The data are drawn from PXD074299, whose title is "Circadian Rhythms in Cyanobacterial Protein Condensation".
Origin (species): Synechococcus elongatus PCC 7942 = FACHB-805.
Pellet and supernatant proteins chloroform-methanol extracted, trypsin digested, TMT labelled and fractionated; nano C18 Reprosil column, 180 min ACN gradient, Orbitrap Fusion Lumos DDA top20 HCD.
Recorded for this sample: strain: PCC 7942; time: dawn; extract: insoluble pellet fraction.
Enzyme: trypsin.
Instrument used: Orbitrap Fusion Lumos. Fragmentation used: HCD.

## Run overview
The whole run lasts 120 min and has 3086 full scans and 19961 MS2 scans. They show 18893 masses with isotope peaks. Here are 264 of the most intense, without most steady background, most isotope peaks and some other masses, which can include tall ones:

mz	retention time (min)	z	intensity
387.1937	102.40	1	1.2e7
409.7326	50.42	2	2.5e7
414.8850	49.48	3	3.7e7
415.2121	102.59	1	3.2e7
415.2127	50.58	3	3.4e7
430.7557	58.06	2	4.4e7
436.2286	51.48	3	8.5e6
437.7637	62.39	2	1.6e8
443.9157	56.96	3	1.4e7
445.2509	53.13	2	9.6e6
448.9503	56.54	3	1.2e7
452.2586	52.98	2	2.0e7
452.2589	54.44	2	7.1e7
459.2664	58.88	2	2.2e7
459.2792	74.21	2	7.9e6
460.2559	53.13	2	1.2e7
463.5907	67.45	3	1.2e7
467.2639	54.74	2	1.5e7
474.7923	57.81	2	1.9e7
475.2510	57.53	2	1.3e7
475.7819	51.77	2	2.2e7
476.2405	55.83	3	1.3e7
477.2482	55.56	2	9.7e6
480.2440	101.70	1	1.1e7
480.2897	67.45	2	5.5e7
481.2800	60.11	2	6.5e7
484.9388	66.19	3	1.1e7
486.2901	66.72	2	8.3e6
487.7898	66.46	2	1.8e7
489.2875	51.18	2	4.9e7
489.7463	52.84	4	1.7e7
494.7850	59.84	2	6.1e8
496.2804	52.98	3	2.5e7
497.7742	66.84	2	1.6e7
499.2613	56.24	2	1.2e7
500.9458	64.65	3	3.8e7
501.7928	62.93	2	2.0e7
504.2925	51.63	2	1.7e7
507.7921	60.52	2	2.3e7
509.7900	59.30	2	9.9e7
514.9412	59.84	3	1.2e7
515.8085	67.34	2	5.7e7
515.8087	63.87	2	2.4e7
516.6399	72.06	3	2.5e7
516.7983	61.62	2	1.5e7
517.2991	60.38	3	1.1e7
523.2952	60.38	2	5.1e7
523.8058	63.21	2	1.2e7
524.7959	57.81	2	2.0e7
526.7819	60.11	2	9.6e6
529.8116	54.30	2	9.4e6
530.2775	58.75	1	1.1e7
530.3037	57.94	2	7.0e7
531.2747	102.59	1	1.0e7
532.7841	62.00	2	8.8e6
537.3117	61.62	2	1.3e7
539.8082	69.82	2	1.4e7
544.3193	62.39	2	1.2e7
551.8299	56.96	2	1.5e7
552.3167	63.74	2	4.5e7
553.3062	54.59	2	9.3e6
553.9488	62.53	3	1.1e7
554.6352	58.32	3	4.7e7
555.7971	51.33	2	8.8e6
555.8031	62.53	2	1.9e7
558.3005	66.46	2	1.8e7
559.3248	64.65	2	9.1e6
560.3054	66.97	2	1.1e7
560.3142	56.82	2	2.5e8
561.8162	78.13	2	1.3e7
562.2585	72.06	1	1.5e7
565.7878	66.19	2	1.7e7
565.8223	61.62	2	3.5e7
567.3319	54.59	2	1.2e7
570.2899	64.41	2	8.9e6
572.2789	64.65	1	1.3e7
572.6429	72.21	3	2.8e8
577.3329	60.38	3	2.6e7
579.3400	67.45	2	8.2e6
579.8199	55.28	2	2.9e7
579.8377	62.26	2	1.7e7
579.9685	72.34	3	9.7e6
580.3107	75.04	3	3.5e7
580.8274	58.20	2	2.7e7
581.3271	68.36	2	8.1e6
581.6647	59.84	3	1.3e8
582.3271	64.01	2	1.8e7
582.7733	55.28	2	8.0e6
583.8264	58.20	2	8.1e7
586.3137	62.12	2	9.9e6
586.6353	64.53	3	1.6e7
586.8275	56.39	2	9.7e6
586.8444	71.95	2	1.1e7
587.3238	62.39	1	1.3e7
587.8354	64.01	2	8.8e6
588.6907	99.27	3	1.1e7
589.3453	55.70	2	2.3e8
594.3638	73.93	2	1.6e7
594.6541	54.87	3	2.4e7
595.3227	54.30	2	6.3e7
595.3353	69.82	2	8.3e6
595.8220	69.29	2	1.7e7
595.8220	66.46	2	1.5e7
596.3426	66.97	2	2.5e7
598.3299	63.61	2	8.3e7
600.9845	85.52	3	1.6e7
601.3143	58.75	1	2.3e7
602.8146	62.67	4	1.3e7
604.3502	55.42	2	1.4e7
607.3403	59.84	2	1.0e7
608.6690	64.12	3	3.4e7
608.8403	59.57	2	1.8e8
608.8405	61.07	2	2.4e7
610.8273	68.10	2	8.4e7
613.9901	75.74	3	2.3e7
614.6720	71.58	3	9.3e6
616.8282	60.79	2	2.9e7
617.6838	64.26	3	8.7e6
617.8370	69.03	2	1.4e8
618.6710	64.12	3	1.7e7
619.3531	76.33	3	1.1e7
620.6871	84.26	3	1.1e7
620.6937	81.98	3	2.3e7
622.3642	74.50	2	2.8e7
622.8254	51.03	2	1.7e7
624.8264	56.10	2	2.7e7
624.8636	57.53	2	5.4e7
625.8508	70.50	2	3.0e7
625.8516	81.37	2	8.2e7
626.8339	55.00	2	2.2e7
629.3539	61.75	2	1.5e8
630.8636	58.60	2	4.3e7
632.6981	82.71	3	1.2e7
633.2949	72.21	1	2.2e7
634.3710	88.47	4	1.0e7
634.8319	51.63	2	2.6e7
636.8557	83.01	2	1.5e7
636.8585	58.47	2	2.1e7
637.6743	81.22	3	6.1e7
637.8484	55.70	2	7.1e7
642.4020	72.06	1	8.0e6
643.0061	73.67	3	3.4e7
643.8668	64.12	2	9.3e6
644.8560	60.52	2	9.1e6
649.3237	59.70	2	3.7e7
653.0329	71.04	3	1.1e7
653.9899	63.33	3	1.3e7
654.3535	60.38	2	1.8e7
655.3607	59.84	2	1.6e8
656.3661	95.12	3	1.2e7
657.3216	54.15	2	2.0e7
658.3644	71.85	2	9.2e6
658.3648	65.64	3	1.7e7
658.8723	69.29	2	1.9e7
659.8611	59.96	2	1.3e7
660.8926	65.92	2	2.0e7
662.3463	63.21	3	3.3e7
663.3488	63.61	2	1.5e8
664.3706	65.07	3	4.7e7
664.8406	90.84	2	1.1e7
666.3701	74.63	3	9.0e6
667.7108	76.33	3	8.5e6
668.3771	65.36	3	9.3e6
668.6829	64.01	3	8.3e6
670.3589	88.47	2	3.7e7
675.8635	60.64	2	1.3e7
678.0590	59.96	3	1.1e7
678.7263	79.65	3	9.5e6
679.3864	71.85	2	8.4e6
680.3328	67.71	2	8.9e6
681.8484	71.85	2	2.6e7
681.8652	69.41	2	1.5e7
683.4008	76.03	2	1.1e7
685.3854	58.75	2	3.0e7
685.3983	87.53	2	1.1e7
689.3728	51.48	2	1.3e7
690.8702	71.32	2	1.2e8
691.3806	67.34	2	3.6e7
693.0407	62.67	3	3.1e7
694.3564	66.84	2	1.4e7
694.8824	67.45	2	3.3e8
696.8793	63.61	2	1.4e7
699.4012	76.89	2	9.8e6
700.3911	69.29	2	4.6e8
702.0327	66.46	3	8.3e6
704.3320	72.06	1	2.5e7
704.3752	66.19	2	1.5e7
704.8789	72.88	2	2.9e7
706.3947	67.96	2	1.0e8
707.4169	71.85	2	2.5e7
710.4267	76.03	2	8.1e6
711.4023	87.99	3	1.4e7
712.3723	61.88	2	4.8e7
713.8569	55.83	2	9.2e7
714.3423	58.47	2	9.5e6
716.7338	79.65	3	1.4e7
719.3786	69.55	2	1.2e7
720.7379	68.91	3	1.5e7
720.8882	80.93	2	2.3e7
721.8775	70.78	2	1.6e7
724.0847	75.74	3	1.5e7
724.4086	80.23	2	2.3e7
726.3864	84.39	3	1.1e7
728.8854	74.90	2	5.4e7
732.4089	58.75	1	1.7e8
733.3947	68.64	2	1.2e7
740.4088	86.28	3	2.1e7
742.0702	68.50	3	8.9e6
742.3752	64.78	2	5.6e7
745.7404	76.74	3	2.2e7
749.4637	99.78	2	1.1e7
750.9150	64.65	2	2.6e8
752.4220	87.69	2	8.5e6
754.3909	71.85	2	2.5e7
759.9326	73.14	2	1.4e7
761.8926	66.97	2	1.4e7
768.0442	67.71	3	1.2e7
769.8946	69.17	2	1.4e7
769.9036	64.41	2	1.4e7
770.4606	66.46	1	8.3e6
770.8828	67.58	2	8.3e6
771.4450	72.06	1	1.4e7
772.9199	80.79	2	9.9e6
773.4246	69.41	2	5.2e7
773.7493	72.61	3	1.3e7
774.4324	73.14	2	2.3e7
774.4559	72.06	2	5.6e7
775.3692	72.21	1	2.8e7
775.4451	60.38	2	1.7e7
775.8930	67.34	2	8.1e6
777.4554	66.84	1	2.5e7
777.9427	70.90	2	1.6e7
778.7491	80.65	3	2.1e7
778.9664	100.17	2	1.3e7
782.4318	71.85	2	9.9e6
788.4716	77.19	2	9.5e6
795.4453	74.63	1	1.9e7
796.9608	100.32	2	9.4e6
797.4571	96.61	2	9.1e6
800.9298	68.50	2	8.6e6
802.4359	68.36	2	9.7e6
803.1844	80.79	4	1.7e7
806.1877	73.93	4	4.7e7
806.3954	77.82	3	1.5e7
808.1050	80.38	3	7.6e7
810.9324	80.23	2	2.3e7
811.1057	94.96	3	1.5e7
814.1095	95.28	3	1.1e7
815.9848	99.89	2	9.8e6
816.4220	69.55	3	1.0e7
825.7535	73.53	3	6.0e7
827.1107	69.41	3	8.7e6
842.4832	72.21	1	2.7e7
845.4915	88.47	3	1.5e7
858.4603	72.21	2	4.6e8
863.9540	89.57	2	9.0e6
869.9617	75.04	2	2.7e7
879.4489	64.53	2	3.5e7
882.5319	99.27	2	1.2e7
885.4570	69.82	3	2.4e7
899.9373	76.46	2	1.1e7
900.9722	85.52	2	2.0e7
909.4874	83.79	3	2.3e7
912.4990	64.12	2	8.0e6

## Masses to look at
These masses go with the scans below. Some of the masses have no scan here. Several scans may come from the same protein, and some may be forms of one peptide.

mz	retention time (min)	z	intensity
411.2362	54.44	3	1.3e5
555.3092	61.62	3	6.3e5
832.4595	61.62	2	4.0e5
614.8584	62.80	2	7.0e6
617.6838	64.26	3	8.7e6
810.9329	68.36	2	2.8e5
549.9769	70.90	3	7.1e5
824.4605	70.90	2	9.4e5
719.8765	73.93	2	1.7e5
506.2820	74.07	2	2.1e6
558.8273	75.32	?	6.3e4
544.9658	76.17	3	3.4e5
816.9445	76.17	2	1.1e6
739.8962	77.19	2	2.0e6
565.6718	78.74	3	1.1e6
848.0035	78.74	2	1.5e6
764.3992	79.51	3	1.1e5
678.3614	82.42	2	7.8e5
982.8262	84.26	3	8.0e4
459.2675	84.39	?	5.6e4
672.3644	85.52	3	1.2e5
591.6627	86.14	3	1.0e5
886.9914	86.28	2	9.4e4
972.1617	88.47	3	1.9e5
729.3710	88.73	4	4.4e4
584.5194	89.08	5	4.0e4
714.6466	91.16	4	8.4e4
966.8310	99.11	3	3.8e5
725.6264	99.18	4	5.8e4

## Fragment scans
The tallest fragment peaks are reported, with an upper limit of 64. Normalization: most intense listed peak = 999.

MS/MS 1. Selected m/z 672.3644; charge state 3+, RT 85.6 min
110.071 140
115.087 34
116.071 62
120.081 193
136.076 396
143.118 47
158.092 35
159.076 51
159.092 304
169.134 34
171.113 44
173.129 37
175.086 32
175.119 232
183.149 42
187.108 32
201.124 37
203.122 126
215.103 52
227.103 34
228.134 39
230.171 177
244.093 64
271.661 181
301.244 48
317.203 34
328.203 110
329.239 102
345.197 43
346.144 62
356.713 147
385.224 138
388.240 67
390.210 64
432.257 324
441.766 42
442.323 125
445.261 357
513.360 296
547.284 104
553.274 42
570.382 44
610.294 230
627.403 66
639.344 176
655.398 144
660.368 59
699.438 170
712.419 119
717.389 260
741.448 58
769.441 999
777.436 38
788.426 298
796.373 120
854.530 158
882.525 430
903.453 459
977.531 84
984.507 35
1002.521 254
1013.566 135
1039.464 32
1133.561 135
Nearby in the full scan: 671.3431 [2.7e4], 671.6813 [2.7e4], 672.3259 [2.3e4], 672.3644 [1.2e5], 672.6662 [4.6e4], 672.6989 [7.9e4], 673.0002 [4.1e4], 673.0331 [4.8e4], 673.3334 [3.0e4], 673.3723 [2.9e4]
Peak assignments:
769.441  b7
903.453  y9
882.525  b8
445.261  b3
432.257  y4
788.426  y8
717.389  y7
1002.521  y10
175.119  y1
230.171  intact tag
854.530  a8
655.398  b5
1013.566  b9
1133.561  y11
712.419  b6
547.284  y5
388.240  b2
627.403  a5
244.093  int DAG
346.144  int MVD
660.368  y6
741.448  a7
215.103  int VD
159.076  int GT
143.118  int LG-CO
171.113  int LG
228.134  int LGG
201.124  int TV
173.129  int TV-CO
158.092  y1-NH3
984.507  y10-H2O
317.203  b1
187.108  int VD-CO
Leading candidate: (tmt)-SAGPLGGLMVDAGLDGTVR
Match probability: 99%
Protein: 33 kDa chaperonin (hslO, Q31QS8)

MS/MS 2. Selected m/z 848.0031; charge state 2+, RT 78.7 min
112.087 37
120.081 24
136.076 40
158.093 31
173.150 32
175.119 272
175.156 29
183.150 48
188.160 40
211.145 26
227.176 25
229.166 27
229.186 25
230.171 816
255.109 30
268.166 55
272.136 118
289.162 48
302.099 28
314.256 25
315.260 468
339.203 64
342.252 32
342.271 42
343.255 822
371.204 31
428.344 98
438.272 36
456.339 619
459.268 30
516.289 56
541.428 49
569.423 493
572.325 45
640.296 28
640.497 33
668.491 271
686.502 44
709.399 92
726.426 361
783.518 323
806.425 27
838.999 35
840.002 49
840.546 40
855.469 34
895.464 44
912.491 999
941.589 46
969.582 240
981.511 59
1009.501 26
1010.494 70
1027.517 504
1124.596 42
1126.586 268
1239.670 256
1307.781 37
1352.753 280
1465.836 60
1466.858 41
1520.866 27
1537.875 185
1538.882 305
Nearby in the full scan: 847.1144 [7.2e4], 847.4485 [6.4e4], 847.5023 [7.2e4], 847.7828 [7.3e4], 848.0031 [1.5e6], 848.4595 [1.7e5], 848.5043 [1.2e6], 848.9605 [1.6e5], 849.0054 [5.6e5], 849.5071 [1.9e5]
Peak assignments:
912.491  y9
343.255  b1
230.171  intact tag
456.339  b2
1027.517  y10
569.423  b3
315.260  a1
726.426  y7
783.518  b5
1352.753  y13
175.119  y1
668.491  b4
1126.586  y11
1239.670  y12
969.582  b7
272.136  y2-NH3
428.344  a2
709.399  y7-NH3
1010.494  y10-NH3
339.203  int PLGA
516.289  y5
268.166  int PLG
541.428  a3
289.162  y2
183.150  int PL-CO
941.589  a7
895.464  y9-NH3
840.546  b6
112.087  imm R-NH3
1307.781  b11
438.272  int PLGAV
838.999  precursor-H2O^2
855.469  y8
640.497  a4
371.204  y3-NH3
158.093  y1-NH3
459.268  y4
302.099  int N(deam)GE
211.145  int PL
1009.501  y10-H2O
227.176  int IL
Leading candidate: (tmt)-IILVN(deam)GEPLGAVNR
Match probability: 99%
Protein: Glutathione synthetase (gshB, O32463)

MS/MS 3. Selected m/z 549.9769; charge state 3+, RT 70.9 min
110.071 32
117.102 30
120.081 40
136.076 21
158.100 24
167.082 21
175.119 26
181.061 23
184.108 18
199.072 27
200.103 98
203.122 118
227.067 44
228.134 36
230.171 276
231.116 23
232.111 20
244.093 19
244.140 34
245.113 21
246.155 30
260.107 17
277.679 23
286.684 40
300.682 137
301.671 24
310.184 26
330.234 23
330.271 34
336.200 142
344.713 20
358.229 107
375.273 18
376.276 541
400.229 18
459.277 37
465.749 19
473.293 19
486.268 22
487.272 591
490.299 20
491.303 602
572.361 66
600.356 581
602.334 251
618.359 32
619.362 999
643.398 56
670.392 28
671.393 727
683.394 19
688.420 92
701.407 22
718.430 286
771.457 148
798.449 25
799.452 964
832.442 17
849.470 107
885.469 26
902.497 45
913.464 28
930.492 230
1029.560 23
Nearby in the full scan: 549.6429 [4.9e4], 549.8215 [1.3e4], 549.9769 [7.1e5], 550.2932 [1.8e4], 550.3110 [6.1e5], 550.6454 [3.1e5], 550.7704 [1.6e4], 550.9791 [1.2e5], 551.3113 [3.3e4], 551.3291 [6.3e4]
Peak assignments:
619.362  y3
799.452  b5
671.393  b4
491.303  y2
487.272  b2
600.356  b3
376.276  y1
718.430  y4
230.171  intact tag
602.334  y3-NH3
930.492  b6
771.457  a5
203.122  int MV-CO
358.229  b1
849.470  y5
200.103  int AQ
572.361  a3
643.398  a4
902.497  a6
459.277  a2
228.134  int VQ
246.155  y2^2
913.464  b6-NH3
310.184  y3^2
301.671  y3-NH3^2
231.116  int MV
330.234  a1
1029.560  b7
701.407  y4-NH3
232.111  int QM-CO
473.293  y2-H2O
244.093  int QD
260.107  int QM
832.442  y5-NH3
Leading candidate: (tmt)-QELAQMVQDK(tmt)
Match probability: 99%
Protein: N5-carboxyaminoimidazole ribonucleotide mutase (pur6, Q8GMR3)

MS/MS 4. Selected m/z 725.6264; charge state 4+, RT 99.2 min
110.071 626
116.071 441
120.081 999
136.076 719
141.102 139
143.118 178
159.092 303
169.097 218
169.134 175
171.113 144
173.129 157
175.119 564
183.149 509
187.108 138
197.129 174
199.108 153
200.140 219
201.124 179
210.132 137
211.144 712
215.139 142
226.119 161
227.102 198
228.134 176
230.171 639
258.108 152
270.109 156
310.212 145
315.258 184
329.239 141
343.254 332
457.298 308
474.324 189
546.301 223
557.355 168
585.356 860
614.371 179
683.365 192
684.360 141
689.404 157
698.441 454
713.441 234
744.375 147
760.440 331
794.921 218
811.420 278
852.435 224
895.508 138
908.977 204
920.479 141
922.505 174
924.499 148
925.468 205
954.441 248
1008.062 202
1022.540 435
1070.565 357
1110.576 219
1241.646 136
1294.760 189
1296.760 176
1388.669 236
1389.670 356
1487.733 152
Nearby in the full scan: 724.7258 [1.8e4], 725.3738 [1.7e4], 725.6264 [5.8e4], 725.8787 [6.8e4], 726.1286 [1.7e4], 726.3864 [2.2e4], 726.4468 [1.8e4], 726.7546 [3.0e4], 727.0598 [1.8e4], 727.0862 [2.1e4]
Peak assignments:
585.356  b3
136.076  imm Y
230.171  intact tag
110.071  imm H
175.119  y1
698.441  b4
1070.565  b7
1389.670  y11 M+1
343.254  b1
457.298  b2
159.092  imm W
811.420  y7
1388.669  y11
546.301  y5
1110.576  y9
683.365  y6
315.258  a1
557.355  a3
1487.733  y12
924.499  y8
744.375  y12^2
310.212  int PLV
684.360  y6 M+1
Leading candidate: (tmt)-LNQLQEDMPLVYDWLQHAQATR at M+1
Match probability: 99%
Protein: Carbonic anhydrase (ccaA, P27134)

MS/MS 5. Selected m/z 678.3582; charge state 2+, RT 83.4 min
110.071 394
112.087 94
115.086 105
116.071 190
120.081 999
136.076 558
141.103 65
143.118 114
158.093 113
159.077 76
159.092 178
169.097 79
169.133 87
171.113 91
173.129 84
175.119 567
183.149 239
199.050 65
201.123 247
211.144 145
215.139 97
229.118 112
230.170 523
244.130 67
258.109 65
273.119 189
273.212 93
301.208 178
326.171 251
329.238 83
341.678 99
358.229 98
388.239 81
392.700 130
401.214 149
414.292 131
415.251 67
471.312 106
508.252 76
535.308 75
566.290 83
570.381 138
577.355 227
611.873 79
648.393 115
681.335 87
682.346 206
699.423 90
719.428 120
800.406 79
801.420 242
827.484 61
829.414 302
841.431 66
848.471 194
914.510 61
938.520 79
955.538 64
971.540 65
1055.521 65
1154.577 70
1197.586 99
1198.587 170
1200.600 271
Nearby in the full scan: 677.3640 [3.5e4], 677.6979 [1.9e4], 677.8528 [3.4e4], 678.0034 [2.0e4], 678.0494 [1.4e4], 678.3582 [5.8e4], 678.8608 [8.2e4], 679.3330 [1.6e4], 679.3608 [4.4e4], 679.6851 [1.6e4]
Peak assignments:
120.081  imm F
175.119  y1
230.170  intact tag
848.471  b6
273.119  y2-NH3
301.208  b1
719.428  b5
648.393  b4
158.093  y1-NH3
112.087  imm R-NH3
273.212  a1
388.239  b2
508.252  y4
535.308  b3
1055.521  y9
Leading candidate: (tmt)-ASFLAEFADR
Match probability: 90%
Protein: Uncharacterized protein (Synpcc7942_1267, Q31NS2)

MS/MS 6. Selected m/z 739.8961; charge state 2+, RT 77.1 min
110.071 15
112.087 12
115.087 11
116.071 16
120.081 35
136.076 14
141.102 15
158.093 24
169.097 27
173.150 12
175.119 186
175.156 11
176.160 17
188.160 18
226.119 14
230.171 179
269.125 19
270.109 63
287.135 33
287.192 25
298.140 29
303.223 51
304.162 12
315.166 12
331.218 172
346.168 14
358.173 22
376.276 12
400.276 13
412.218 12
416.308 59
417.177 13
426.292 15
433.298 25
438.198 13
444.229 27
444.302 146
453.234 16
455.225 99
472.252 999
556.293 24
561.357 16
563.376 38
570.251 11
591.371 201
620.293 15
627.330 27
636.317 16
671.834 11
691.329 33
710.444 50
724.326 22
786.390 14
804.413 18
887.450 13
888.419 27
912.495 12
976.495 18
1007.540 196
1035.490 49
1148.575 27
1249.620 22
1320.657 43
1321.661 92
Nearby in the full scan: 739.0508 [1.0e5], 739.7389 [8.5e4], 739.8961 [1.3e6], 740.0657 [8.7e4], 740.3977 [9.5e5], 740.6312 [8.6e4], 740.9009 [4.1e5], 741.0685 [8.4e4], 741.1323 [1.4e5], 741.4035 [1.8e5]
Peak assignments:
472.252  y4
591.371  b3
1007.540  b7
175.119  y1
230.171  intact tag
331.218  b1
444.302  b2
455.225  y4-NH3
270.109  int PGD
416.308  a2
303.223  a1
1035.490  y9
563.376  a3
120.081  imm F
287.135  y2-NH3
298.140  int PAE
169.097  int PA
888.419  y8
1148.575  y10
158.093  y1-NH3
724.326  y7-NH3
358.173  y3-NH3
141.102  int PA-CO
426.292  b2-H2O
438.198  int PGDPA
417.177  int FPGD
304.162  y2
112.087  imm R-NH3
570.251  y5-NH3
Leading candidate: (tmt)-TIFFPGDPAER
Match probability: 99%
Protein: Global nitrogen regulator (ntcA, P29283)

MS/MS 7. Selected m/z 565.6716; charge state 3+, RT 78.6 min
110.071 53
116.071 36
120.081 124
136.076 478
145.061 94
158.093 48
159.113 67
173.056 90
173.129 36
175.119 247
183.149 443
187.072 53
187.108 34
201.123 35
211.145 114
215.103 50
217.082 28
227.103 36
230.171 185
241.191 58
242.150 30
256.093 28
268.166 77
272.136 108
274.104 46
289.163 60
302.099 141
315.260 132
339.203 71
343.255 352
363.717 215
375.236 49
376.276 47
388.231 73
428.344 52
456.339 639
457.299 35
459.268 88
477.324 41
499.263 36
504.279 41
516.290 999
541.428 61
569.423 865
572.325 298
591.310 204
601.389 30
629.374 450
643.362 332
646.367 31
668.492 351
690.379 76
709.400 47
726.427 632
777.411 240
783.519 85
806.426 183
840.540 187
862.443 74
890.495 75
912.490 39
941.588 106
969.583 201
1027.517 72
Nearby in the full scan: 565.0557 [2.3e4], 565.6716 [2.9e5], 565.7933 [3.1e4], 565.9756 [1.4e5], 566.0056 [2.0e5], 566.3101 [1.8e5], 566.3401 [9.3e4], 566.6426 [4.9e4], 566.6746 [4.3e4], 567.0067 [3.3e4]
Same neutral mass as scan 2, in a different charge state and at about the same time. The peaks in common include scan 2's b7, y1, y2, y4, y5, y7, y9 and y10.
Peak assignments:
516.290  y5
569.423  b3
456.339  b2
726.427  y7
629.374  y6
183.149  int PL-CO
343.255  b1
668.492  b4
175.119  y1
363.717  y7^2
969.583  b7
840.540  b6
230.171  intact tag
302.099  int N(deam)GE
315.260  a1
211.145  int PL
272.136  y2-NH3
941.588  a7
145.061  int N(deam)G-CO
173.056  int N(deam)G
459.268  y4
783.519  b5
268.166  int PLG
388.231  y3
1027.517  y10
339.203  int PLGA
541.428  a3
289.163  y2
187.072  int GE
428.344  a2
215.103  int VN(deam)
158.093  y1-NH3
709.400  y7-NH3
912.490  y9
227.103  int EP
499.263  y5-NH3
187.108  int VN(deam)-CO
242.150  int LGA
Leading candidate: (tmt)-IILVN(deam)GEPLGAVNR
Match probability: 99%
Protein: Glutathione synthetase (gshB, O32463)

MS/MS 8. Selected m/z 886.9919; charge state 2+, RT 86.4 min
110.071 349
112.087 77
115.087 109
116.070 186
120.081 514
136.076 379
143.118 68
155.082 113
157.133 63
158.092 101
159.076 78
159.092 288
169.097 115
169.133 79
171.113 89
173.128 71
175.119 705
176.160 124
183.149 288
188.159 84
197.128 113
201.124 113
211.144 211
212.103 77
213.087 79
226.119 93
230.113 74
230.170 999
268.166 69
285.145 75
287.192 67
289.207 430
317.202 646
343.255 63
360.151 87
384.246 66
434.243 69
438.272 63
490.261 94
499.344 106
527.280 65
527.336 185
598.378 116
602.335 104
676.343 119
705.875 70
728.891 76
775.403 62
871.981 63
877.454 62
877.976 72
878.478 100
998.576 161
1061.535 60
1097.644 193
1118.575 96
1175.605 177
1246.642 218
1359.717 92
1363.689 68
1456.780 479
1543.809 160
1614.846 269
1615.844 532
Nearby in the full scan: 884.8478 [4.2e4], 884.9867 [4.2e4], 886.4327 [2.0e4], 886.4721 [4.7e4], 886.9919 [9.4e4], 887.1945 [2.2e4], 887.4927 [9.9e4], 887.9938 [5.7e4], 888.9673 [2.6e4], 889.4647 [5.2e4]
Peak assignments:
230.170  intact tag
175.119  y1
317.202  b1
1456.780  y13
289.207  a1
159.092  imm W
183.149  int PL-CO
1246.642  y11
211.144  int PL
1097.644  b9
527.336  b3
1175.605  y10
998.576  b8
676.343  y5
598.378  b4
201.124  int LS
499.344  a3
158.092  y1-NH3
878.478  precursor-NH3^2
1118.575  y9
490.261  y4
1359.717  y12
360.151  y3-NH3
159.076  int GT
212.103  int AGT-H2O
112.087  imm R-NH3
728.891  y13^2
230.113  int AGT
877.976  precursor-H2O^2
173.128  int LS-CO
775.403  y6
Leading candidate: (tmt)-SPLAGTELVWLSDR
Match probability: 99%
Protein: peptidoglycan lytic exotransglycosylase (Synpcc7942_0392, Q31R95)

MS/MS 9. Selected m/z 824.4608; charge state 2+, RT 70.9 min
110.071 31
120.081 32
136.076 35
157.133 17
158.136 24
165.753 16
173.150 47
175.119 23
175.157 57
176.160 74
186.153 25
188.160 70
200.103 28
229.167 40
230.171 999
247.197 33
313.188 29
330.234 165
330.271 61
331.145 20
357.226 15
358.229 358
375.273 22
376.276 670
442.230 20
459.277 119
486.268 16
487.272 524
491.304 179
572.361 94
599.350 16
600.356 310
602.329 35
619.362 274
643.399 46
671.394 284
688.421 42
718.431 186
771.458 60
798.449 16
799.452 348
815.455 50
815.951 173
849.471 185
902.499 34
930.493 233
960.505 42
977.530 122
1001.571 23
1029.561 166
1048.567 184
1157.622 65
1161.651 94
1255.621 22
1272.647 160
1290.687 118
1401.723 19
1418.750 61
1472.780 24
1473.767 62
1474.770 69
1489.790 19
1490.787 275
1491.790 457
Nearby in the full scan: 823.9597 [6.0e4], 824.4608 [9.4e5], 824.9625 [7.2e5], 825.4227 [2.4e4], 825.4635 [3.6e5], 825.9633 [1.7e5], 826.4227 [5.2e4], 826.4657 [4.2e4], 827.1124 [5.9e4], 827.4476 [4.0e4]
The same neutral mass as scan 3, in a different charge state and at about the same time. Shared peaks include scan 3's b5, b6, b7, y1, y2, y3, y4 and y5.
Peak assignments:
230.171  intact tag
376.276  y1
487.272  b2
358.229  b1
799.452  b5
600.356  b3
671.394  b4
619.362  y3
930.493  b6
718.431  y4
849.471  y5
1048.567  y7
491.304  y2
815.951  precursor-NH3^2
1029.561  b7
330.234  a1
1272.647  b9
977.530  y6
459.277  a2
1290.687  y9
1161.651  y8
572.361  a3
1157.622  b8
771.458  a5
815.455  precursor-H2O^2
643.399  a4
960.505  y6-NH3
902.499  a6
313.188  int LAQ
200.103  int AQ
1001.571  a7
1255.621  b9-NH3
331.145  int AQM
442.230  int ELAQ
Leading candidate: (tmt)-QELAQMVQDK(tmt)
Match probability: 99%
Protein: N5-carboxyaminoimidazole ribonucleotide mutase (pur6, Q8GMR3)

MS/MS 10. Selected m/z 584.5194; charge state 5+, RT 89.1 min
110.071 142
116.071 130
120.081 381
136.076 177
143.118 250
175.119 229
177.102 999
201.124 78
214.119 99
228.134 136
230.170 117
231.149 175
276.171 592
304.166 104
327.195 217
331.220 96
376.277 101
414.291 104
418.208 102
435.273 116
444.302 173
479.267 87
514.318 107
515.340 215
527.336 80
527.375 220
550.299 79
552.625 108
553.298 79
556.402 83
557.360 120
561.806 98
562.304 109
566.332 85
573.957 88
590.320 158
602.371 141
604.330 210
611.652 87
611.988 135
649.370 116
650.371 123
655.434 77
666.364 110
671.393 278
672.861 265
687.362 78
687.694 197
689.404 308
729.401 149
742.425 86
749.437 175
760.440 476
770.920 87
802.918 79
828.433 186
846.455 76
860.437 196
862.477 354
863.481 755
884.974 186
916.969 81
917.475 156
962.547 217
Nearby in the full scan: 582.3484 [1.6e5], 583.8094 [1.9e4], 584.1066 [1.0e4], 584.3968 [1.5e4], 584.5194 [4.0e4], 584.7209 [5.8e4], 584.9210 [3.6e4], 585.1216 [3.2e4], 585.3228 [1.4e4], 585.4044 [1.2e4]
Peak assignments:
760.440  b6
689.404  b5
671.393  b5-H2O
672.861  y11^2
175.119  y1
515.340  b3
604.330  y10^2
860.437  y14^2
884.974  y15-CH4SO^2
828.433  y14-CH4SO^2
444.302  b2
917.475  y15^2 M+1
729.401  y12^2
110.071  imm H
602.371  b4
228.134  int AVG
611.988  y15^3 M+1
230.170  intact tag
214.119  int VGG
331.220  b1
573.957  y14^3
770.920  y13-CH4SO^2
611.652  y15^3
742.425  b6-H2O
916.969  y15^2
802.918  y13^2
687.362  y18^3
Leading candidate: (tmt)-TLASSAVGGILDM(ox)IHHVEETAPLRR
Match probability: 99%
Protein: Enoyl-[acyl-carrier-protein] reductase [NADH] (Synpcc7942_0126, Q31S11)

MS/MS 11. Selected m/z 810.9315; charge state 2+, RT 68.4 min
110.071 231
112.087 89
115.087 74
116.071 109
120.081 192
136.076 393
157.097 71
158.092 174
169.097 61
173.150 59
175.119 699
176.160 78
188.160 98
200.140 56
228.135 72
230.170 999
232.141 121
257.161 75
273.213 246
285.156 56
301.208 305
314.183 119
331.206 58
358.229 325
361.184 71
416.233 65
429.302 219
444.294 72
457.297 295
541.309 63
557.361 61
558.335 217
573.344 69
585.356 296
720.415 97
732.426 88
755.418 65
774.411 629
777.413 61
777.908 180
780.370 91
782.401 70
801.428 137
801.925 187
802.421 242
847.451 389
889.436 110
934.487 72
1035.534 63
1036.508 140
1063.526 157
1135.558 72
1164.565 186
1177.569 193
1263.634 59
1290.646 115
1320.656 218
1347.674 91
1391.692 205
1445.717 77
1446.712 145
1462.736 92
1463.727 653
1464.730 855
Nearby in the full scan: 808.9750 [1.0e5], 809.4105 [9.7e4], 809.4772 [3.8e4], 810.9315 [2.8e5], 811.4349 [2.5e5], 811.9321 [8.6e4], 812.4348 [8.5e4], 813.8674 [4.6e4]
Peak assignments:
230.170  intact tag
175.119  y1
774.411  y7
847.451  b6
358.229  b2
301.208  b1
585.356  b4
457.297  b3
273.213  a1
802.421  precursor-NH3^2
429.302  a3
1320.656  y12
558.335  y5
1177.569  b9
120.081  imm F
801.925  precursor-H2O^2
1164.565  y10
158.092  y1-NH3
1063.526  b8
1036.508  y9
314.183  y3-NH3
1290.646  b10
889.436  y8
1347.674  b11
112.087  imm R-NH3
732.426  b5
257.161  y2-NH3
228.135  int VQ
444.294  y4
934.487  b7
157.097  int GV
1035.534  a8
541.309  y5-NH3
557.361  a4
1263.634  y11
331.206  y3
285.156  int GVQ
200.140  int VQ-CO
Leading candidate: (tmt)-AGVQFN(deam)SENLGVR
Match probability: 99%
Protein: Arginine biosynthesis bifunctional protein ArgJ (argJ, Q5MZY1)

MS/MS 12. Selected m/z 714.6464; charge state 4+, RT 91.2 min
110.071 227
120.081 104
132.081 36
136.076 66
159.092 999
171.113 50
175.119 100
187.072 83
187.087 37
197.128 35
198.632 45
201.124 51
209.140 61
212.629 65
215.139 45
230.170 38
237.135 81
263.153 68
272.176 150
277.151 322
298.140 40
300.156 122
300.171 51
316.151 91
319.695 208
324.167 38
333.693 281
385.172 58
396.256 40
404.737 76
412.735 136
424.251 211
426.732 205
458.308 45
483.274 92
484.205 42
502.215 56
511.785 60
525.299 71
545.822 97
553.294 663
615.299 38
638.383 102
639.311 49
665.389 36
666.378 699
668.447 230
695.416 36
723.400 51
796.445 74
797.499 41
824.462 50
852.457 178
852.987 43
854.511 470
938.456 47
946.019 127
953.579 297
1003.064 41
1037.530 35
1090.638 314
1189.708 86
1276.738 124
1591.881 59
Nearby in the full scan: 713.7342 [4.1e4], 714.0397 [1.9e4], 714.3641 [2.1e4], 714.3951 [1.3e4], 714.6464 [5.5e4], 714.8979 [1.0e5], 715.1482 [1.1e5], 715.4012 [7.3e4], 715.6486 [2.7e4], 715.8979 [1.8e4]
Peak assignments:
159.092  imm W
666.378  b4
553.294  b3
854.511  y8
277.151  b3^2
1090.638  y10
953.579  y9
333.693  b4^2
668.447  y6
110.071  imm H
424.251  b2
426.732  b5^2
852.457  b5
272.176  int IW-CO
946.019  y18^2
1276.738  y12
300.156  int IGE
638.383  a4
175.119  y1
545.822  y10^2
483.274  b6^2
316.151  int ISD
1189.708  y11
187.072  int GE
237.135  int VH
796.445  y15^2
525.299  a3
212.629  b2^2
209.140  int VH-CO
511.785  b7^2
1591.881  y15
201.124  int IS
300.171  int IW
171.113  int IG
824.462  a5
458.308  y4
852.987  y16^2
298.140  int ISD-H2O
396.256  a2
230.170  intact tag
324.167  int SVH
695.416  y13^2
Leading candidate: (tmt)-GHEIWIGEISDLSVHVGEPLGLLR
Match probability: 99%
Protein: Glutathione synthetase (gshB, O32463)

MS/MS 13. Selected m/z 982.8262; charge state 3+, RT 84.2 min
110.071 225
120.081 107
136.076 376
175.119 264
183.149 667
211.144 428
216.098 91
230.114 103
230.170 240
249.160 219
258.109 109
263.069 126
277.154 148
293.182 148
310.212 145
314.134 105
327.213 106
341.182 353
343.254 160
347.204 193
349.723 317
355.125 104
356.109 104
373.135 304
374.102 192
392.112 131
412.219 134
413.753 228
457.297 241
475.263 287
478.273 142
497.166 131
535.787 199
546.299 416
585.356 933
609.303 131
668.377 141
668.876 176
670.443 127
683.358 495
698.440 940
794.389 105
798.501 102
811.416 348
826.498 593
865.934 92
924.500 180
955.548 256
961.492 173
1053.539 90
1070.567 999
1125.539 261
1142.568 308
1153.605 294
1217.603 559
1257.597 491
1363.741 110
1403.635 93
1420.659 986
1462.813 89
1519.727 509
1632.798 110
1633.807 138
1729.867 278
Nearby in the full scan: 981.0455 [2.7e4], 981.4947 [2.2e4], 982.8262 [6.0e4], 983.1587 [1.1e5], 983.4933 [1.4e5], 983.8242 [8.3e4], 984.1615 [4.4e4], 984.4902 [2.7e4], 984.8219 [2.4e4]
Peak assignments:
1070.567  b7
1420.659  y11
698.440  b4
585.356  b3
183.149  int PL-CO
826.498  b5
1217.603  b8
1519.727  y12
683.358  y6
1257.597  y10
211.144  int PL
546.299  y5
136.076  imm Y
811.416  y7
1142.568  y9
373.135  int QED
1153.605  b8-CH4SO
475.263  y4
1729.867  y14
175.119  y1
1125.539  y9-NH3
955.548  b6
457.297  b2
230.170  intact tag
110.071  imm H
347.204  y3
374.102  int EDM(ox)-H2O
924.500  y8
961.492  precursor-CH4SO^3
343.254  b1
310.212  int PLV
1633.807  y13 M+1
392.112  int EDM(ox)
497.166  int YDW(diox)
670.443  a4
263.069  int DM(ox)
1363.741  b10-CH4SO
1632.798  y13
258.109  int QE
794.389  y7-NH3
355.125  int QED-H2O
230.114  int QE-CO
798.501  a5
1403.635  y11-NH3
1053.539  b7-NH3
1462.813  b11-CH4SO
Leading candidate: (tmt)-LNQLQEDM(ox)PLVYDW(diox)LQHAQATR
Match probability: 90%
Protein: Carbonic anhydrase (ccaA, P27134)

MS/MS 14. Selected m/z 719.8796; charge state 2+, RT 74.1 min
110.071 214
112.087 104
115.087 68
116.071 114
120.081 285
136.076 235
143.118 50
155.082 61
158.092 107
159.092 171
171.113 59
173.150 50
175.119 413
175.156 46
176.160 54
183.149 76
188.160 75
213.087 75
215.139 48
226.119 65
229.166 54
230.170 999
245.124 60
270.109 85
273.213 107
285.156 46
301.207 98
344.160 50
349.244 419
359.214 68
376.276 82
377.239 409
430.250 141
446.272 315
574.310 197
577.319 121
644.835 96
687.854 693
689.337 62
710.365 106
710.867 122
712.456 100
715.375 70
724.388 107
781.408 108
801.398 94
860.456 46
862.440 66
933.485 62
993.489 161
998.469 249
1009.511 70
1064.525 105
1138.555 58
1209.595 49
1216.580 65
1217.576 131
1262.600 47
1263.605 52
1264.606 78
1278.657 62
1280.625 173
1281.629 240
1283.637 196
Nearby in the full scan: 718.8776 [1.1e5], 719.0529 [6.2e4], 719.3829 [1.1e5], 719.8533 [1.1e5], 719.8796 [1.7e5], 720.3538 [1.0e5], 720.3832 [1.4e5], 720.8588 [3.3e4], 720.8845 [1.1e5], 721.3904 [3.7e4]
Peak assignments:
230.170  intact tag
175.119  y1
446.272  y4
120.081  imm F
993.489  b7
430.250  b2
577.319  b3
781.408  b5
273.213  a1
158.092  y1-NH3
724.388  b4
1064.525  b8
112.087  imm R-NH3
301.207  b1
270.109  int GPD
1009.511  y9
715.375  y7
862.440  y8
245.124  y2-NH3
1138.555  y10
860.456  b6-H2O
Leading candidate: (tmt)-AEFFGPDAISR
Match probability: 99%
Protein: Cob(I)yrinic acid a,c-diamide adenosyltransferase (Synpcc7942_1386, Q31NF3)

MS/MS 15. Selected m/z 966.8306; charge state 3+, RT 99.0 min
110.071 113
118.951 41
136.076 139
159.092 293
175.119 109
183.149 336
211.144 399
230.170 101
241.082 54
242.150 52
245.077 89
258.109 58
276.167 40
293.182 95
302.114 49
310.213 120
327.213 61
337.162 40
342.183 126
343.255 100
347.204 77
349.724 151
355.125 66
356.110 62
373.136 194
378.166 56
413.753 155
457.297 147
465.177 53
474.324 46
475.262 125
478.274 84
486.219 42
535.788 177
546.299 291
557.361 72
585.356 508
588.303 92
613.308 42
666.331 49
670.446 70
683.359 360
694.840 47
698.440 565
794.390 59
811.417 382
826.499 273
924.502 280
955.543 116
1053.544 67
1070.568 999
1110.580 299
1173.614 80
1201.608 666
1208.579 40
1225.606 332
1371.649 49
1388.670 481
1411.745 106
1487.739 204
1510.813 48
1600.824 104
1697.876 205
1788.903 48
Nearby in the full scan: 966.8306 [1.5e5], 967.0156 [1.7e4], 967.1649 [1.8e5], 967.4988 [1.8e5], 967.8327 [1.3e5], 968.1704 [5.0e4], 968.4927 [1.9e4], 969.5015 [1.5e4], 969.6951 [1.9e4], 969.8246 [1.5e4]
Against scan 13, the neutral mass is about 47.99 Da lighter. Recurring here: that scan's b7, y1, y3, y4, y5, y6, y7 and y8.
Peak assignments:
1070.568  b7
1201.608  b8
698.440  b4
585.356  b3
1388.670  y11
211.144  int PL
811.417  y7
683.359  y6
183.149  int PL-CO
1225.606  y10
1110.580  y9
159.092  imm W
546.299  y5
924.502  y8
826.499  b5
1697.876  y14
1487.739  y12
373.136  int QED
457.297  b2
136.076  imm Y
342.183  y6^2
475.262  y4
310.213  int PLV
955.543  b6
110.071  imm H
175.119  y1
1411.745  b10
1600.824  y13
230.170  intact tag
343.255  b1
588.303  int PLVYD
245.077  int ED
1173.614  a8
347.204  y3
557.361  a3
670.446  a4
1053.544  b7-NH3
355.125  int QED-H2O
794.390  y7-NH3
258.109  int QE
378.166  int VYD
465.177  int YDW
242.150  int QL
302.114  int DW
1371.649  y11-NH3
666.331  y6-NH3
1510.813  b11
1788.903  b13
694.840  y11^2
486.219  int LQED
613.308  y10^2
337.162  int QHA
1208.579  y10-NH3
276.167  y2
Leading candidate: (tmt)-LNQLQEDMPLVYDWLQHAQATR
Match probability: 99%
Protein: Carbonic anhydrase (ccaA, P27134)

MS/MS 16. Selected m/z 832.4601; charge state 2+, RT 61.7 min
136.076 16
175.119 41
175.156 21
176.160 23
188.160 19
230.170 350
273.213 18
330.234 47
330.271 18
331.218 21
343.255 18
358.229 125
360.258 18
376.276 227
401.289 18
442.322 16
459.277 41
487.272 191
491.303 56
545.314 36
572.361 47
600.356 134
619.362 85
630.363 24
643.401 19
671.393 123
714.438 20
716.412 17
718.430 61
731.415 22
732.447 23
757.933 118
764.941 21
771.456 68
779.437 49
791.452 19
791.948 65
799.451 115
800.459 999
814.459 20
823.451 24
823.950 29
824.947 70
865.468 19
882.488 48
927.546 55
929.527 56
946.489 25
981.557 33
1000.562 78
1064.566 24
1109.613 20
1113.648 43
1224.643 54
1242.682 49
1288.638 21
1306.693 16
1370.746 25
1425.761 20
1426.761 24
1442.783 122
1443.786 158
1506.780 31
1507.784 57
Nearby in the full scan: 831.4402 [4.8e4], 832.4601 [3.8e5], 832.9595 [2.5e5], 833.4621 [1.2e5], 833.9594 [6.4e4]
Relative to scan 3, the neutral mass is about 16.00 Da heavier. Recurring here: that scan's b2, b3, b4, b5, y1, y2, y3 and y4. Moved by the same mass: that scan's b6 to 946.489, y5 to 865.468.
Peak assignments:
800.459  precursor-CH4SO^2
230.170  intact tag
376.276  y1
487.272  b2
600.356  b3
358.229  b1
671.393  b4
799.451  b5
619.362  y3
1000.562  y7-CH4SO
771.456  a5
718.430  y4
491.303  y2
929.527  y6-CH4SO
1224.643  b9-CH4SO
1242.682  y9-CH4SO
882.488  b6-CH4SO
330.234  a1
572.361  a3
1113.648  y8-CH4SO
459.277  a2
981.557  b7-CH4SO
823.950  precursor-NH3^2
946.489  b6
1064.566  y7
823.451  precursor-H2O^2
1288.638  b9
1109.613  b8-CH4SO
643.401  a4
865.468  y5
1306.693  y9
Leading candidate: (tmt)-QELAQM(ox)VQDK(tmt)
Match probability: 99%
Protein: N5-carboxyaminoimidazole ribonucleotide mutase (pur6, Q8GMR3)

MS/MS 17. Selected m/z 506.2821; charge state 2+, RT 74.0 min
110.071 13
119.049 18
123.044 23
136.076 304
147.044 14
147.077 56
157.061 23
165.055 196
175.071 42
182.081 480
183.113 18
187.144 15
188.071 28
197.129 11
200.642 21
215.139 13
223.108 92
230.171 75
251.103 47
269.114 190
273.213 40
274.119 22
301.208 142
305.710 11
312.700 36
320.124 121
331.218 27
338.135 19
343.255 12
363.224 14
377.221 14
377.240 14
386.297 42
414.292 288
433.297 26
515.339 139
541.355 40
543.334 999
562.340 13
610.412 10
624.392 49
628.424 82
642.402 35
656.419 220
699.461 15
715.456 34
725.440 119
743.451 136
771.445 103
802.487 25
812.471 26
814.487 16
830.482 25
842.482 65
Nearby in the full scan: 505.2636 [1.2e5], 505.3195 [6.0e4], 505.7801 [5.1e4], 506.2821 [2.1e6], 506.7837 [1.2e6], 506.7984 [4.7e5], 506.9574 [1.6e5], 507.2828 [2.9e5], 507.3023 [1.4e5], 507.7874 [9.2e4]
Peak assignments:
543.334  b3
182.081  y1
136.076  imm Y
414.292  b2
656.419  b4
269.114  y2
301.208  b1
515.339  a3
743.451  b5
725.440  b5-H2O
628.424  a4
230.171  intact tag
147.077  int SS-CO
251.103  y2-H2O
386.297  a2
175.071  int SS
273.213  a1
715.456  a5
812.471  b6-H2O
802.487  a6
830.482  b6
157.061  int SS-H2O
338.135  y3-H2O
Leading candidate: (tmt)-ALEISSY
Match probability: 99%
Protein: Enoyl-[acyl-carrier-protein] reductase [NADH] (Synpcc7942_0126, Q31S11)

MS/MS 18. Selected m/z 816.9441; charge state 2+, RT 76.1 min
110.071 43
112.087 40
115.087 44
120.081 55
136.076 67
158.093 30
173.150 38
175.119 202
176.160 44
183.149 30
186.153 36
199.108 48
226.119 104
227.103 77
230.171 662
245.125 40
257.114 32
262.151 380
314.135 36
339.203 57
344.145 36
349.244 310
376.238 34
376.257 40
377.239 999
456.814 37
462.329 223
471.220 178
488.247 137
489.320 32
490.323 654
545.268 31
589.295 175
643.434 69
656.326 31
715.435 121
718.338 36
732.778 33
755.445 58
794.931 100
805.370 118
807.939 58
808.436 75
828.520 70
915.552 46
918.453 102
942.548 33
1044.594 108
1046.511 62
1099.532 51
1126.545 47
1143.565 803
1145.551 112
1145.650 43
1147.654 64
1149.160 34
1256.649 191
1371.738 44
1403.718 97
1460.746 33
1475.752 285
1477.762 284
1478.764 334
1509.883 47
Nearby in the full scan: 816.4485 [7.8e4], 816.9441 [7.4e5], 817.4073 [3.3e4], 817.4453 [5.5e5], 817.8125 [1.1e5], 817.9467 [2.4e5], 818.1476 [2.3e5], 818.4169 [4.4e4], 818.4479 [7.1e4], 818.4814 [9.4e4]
Peak assignments:
377.239  b1
1143.565  y10
230.171  intact tag
490.323  b2
262.151  y2
349.244  a1
462.329  a2
175.119  y1
1256.649  y11
471.220  y4-NH3
589.295  y5
488.247  y4
715.435  b4
805.370  y7
1044.594  b7
226.119  int PQ
918.453  y8
227.103  int PE
808.436  precursor-NH3^2
828.520  b5
1046.511  y9
807.939  precursor-H2O^2
339.203  int LPQ
120.081  imm F
199.108  int TP
1126.545  y10-NH3
915.552  b6
1371.738  b10
1145.650  b8
112.087  imm R-NH3
245.125  y2-NH3
718.338  y6
314.135  int PES
656.326  int PQLSET
158.093  y1-NH3
Leading candidate: (tmt)-FLPQLSETPESR
Match probability: 99%
Protein: Triosephosphate isomerase (tpiA, Q31NS8)

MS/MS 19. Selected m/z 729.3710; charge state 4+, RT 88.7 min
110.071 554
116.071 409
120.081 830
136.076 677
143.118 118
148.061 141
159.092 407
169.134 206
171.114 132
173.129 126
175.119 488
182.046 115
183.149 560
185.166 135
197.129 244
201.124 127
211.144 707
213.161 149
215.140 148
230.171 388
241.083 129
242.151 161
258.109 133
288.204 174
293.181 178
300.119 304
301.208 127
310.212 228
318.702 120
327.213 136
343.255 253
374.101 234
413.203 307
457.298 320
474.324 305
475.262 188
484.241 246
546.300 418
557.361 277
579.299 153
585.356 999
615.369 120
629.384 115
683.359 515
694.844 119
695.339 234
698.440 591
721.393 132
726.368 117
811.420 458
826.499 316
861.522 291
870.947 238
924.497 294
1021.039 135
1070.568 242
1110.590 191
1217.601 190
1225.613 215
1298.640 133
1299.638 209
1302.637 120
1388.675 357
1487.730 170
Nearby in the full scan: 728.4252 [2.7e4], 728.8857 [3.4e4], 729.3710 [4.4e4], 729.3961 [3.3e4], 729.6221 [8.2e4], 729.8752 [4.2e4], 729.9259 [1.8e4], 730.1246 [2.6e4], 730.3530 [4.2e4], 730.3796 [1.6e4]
Relative to scan 15, this peptide measures about 15.98 Da heavier. Shared peaks include that scan's y6, y7, y8, y9, y10, y11, y11^2 and y12. Moved by the same mass: scan 15's b8 to 1217.601.
Peak assignments:
585.356  b3
211.144  int PL
136.076  imm Y
698.440  b4
183.149  int PL-CO
110.071  imm H
683.359  y6
175.119  y1
811.420  y7
546.300  y5
159.092  imm W
230.171  intact tag
1388.675  y11
457.298  b2
826.499  b5
924.497  y8
557.361  a3
343.255  b1
1070.568  b7
310.212  int PLV
1225.613  y10
1110.590  y9
1217.601  b8
475.262  y4
1487.730  y12
242.151  int QL
213.161  int LV
185.166  int LV-CO
258.109  int QE
694.844  y11^2
Leading candidate: (tmt)-LNQLQEDM(ox)PLVYDWLQHAQATR
Match probability: 99%
Protein: Carbonic anhydrase (ccaA, P27134)

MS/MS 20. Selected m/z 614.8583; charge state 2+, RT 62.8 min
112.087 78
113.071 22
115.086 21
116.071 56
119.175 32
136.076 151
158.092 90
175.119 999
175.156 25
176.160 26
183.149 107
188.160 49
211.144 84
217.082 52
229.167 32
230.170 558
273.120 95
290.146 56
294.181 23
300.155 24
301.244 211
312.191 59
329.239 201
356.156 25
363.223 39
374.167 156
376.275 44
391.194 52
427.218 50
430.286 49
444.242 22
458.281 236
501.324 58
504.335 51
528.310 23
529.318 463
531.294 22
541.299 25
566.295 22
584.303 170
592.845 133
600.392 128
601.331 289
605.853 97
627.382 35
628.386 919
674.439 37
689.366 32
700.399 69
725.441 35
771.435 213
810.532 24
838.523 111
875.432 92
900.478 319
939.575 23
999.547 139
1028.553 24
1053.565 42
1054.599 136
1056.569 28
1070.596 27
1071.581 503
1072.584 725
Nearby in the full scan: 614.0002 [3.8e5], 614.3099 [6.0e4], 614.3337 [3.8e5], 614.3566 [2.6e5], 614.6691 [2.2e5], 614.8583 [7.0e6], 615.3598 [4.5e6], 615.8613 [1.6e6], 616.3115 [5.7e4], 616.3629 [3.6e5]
Peak assignments:
175.119  y1
628.386  b4
230.170  intact tag
529.318  b3
900.478  y8
601.331  y5
458.281  b2
771.435  y7
301.244  a1
329.239  b1
584.303  y5-NH3
374.167  y3-NH3
1054.599  b8
600.392  a4
838.523  b6
183.149  int PI-CO
605.853  precursor-H2O^2
273.120  y2-NH3
158.092  y1-NH3
211.144  int PI
112.087  imm R-NH3
700.399  y6
312.191  int PIT
501.324  a3
290.146  y2
217.082  int TD
391.194  y3
427.218  int PITD
430.286  a2
725.441  b5
300.155  int EAV
810.532  a6
939.575  b7
294.181  int PIT-H2O
Leading candidate: (tmt)-VEAVPITDR
Match probability: 99%
Protein: Glutathione synthetase (gshB, O32463)
Likely interfering peptide: (tmt)-ATEASADYQGLQK(tmt), 3+, precursor 614.00. Ions: y1 376.275, y2 504.335, b3 531.294, y4 674.439, b5 689.366, b7 875.432

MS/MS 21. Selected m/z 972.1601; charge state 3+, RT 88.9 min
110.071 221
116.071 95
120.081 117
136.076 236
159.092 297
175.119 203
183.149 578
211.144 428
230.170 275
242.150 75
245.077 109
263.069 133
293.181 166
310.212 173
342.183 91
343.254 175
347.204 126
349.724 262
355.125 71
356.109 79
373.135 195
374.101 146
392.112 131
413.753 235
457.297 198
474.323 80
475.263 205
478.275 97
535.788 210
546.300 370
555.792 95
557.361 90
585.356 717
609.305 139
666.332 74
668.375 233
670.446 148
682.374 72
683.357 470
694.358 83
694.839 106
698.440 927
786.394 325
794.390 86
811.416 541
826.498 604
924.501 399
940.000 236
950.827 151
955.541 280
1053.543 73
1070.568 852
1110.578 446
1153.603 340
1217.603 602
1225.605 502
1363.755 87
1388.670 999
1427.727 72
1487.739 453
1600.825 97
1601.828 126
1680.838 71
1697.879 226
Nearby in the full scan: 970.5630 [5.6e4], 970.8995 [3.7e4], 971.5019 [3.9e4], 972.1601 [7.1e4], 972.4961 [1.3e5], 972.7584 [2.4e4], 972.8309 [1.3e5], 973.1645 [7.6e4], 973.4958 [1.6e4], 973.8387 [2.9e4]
Same neutral mass as scan 19, at another charge and at about the same time. Shared peaks include scan 19's y6, y7, y8, y9, y10, y11, y11^2 and y12.
Peak assignments:
1388.670  y11
698.440  b4
1070.568  b7
585.356  b3
826.498  b5
1217.603  b8
183.149  int PL-CO
811.416  y7
1225.605  y10
683.357  y6
1487.739  y12
1110.578  y9
211.144  int PL
924.501  y8
546.300  y5
1153.603  b8-CH4SO
159.092  imm W
955.541  b6
230.170  intact tag
136.076  imm Y
1697.879  y14
110.071  imm H
475.263  y4
175.119  y1
457.297  b2
373.135  int QED
343.254  b1
310.212  int PLV
950.827  precursor-CH4SO^3
670.446  a4
374.101  int EDM(ox)-H2O
263.069  int DM(ox)
392.112  int EDM(ox)
1601.828  y13 M+1
347.204  y3
245.077  int ED
694.839  y11^2
1600.825  y13
555.792  y9^2
342.183  y6^2
557.361  a3
1363.755  b10-CH4SO
794.390  y7-NH3
242.150  int QL
666.332  y6-NH3
1053.543  b7-NH3
355.125  int QED-H2O
1680.838  y14-NH3
Leading candidate: (tmt)-LNQLQEDM(ox)PLVYDWLQHAQATR
Match probability: 99%
Protein: Carbonic anhydrase (ccaA, P27134)

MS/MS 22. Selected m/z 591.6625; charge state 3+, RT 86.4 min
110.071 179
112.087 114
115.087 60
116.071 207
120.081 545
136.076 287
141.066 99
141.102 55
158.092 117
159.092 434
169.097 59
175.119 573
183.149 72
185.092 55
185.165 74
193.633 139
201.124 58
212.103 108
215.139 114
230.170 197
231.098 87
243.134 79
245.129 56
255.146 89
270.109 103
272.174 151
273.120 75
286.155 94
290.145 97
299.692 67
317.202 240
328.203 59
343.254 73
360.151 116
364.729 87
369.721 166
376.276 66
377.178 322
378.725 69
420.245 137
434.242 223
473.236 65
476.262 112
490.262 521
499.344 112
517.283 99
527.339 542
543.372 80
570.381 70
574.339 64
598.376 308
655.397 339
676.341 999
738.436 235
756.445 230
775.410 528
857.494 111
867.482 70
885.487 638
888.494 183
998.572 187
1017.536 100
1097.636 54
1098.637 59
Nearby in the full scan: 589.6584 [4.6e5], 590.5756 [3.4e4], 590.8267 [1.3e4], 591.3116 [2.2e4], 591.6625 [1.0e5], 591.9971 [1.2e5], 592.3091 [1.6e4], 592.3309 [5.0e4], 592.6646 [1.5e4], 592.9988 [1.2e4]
The same neutral mass as scan 8, at another charge and at about the same time. The peaks in common include scan 8's b3, b4, b8, b9, y1, y4, y5 and y6.
Peak assignments:
676.341  y5
885.487  b7
175.119  y1
527.339  b3
775.410  y6
490.262  y4
159.092  imm W
655.397  b5
377.178  y3
598.376  b4
317.202  b1
738.436  b6-H2O
756.445  b6
230.170  intact tag
998.572  b8
888.494  y7
158.092  y1-NH3
360.151  y3-NH3
215.139  int EL-CO
112.087  imm R-NH3
499.344  a3
857.494  a7
1017.536  y8
290.145  y2
286.155  int VW
231.098  int TE
243.134  int EL
273.120  y2-NH3
867.482  b7-H2O
570.381  a4
473.236  y4-NH3
1098.637  b9 M+1
201.124  int LS
1097.636  b9
Leading candidate: (tmt)-SPLAGTELVWLSDR
Match probability: 99%
Protein: peptidoglycan lytic exotransglycosylase (Synpcc7942_0392, Q31R95)

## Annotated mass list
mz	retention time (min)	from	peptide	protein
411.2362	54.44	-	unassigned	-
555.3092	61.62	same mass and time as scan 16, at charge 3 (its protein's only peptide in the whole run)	(tmt)-QELAQM(ox)VQDK(tmt)	pur6 (rests on one peptide)
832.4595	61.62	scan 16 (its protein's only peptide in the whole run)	(tmt)-QELAQM(ox)VQDK(tmt)	pur6 (rests on one peptide)
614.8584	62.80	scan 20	(tmt)-VEAVPITDR	gshB
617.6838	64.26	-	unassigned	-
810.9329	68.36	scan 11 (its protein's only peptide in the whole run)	(tmt)-AGVQFN(deam)SENLGVR	argJ (rests on one peptide)
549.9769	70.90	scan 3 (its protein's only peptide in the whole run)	(tmt)-QELAQMVQDK(tmt)	pur6 (rests on one peptide)
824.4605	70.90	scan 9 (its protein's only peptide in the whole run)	(tmt)-QELAQMVQDK(tmt)	pur6 (rests on one peptide)
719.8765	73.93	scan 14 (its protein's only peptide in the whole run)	(tmt)-AEFFGPDAISR	Cob(I)yrinic acid a,c-diamide adenosyltransferase (Q31NF3) (rests on one peptide)
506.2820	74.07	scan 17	(tmt)-ALEISSY	Enoyl-[acyl-carrier-protein] reductase [NADH] (Q31S11)
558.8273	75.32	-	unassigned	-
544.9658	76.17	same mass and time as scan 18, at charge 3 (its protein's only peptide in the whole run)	(tmt)-FLPQLSETPESR	tpiA (rests on one peptide)
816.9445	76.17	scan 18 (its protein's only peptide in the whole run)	(tmt)-FLPQLSETPESR	tpiA (rests on one peptide)
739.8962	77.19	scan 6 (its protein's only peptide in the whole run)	(tmt)-TIFFPGDPAER	ntcA (rests on one peptide)
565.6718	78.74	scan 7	(tmt)-IILVN(deam)GEPLGAVNR	gshB
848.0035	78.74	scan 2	(tmt)-IILVN(deam)GEPLGAVNR	gshB
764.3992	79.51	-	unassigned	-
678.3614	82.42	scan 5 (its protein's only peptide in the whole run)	(tmt)-ASFLAEFADR	Uncharacterized protein (Q31NS2) (rests on one peptide)
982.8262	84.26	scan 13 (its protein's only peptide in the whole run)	(tmt)-LNQLQEDM(ox)PLVYDW(diox)LQHAQATR	ccaA (rests on one peptide)
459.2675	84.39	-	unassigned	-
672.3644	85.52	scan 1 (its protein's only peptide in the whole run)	(tmt)-SAGPLGGLMVDAGLDGTVR	hslO (rests on one peptide)
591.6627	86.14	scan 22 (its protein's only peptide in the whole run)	(tmt)-SPLAGTELVWLSDR	peptidoglycan lytic exotransglycosylase (Q31R95) (rests on one peptide)
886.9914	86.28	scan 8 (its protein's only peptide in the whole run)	(tmt)-SPLAGTELVWLSDR	peptidoglycan lytic exotransglycosylase (Q31R95) (rests on one peptide)
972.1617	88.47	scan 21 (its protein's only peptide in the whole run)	(tmt)-LNQLQEDM(ox)PLVYDWLQHAQATR	ccaA (rests on one peptide)
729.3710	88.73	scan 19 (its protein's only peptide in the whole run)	(tmt)-LNQLQEDM(ox)PLVYDWLQHAQATR	ccaA (rests on one peptide)
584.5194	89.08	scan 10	(tmt)-TLASSAVGGILDM(ox)IHHVEETAPLRR	Enoyl-[acyl-carrier-protein] reductase [NADH] (Q31S11)
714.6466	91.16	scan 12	(tmt)-GHEIWIGEISDLSVHVGEPLGLLR	gshB
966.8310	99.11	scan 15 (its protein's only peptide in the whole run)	(tmt)-LNQLQEDMPLVYDWLQHAQATR	ccaA (rests on one peptide)
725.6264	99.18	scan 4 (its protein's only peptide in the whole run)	(tmt)-LNQLQEDMPLVYDWLQHAQATR at M+1	ccaA (rests on one peptide)

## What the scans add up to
- Scans 2, 7, 12 and 20: 3 peptides of Glutathione synthetase (gshB, O32463). These scans cover residues 31-54, 219-232 and 249-257 of its 323 residues.
- Scans 10 and 17: 2 peptides of Enoyl-[acyl-carrier-protein] reductase [NADH] (Synpcc7942_0126, Q31S11). These scans cover residues 118-124 and 196-220 of its 258 residues.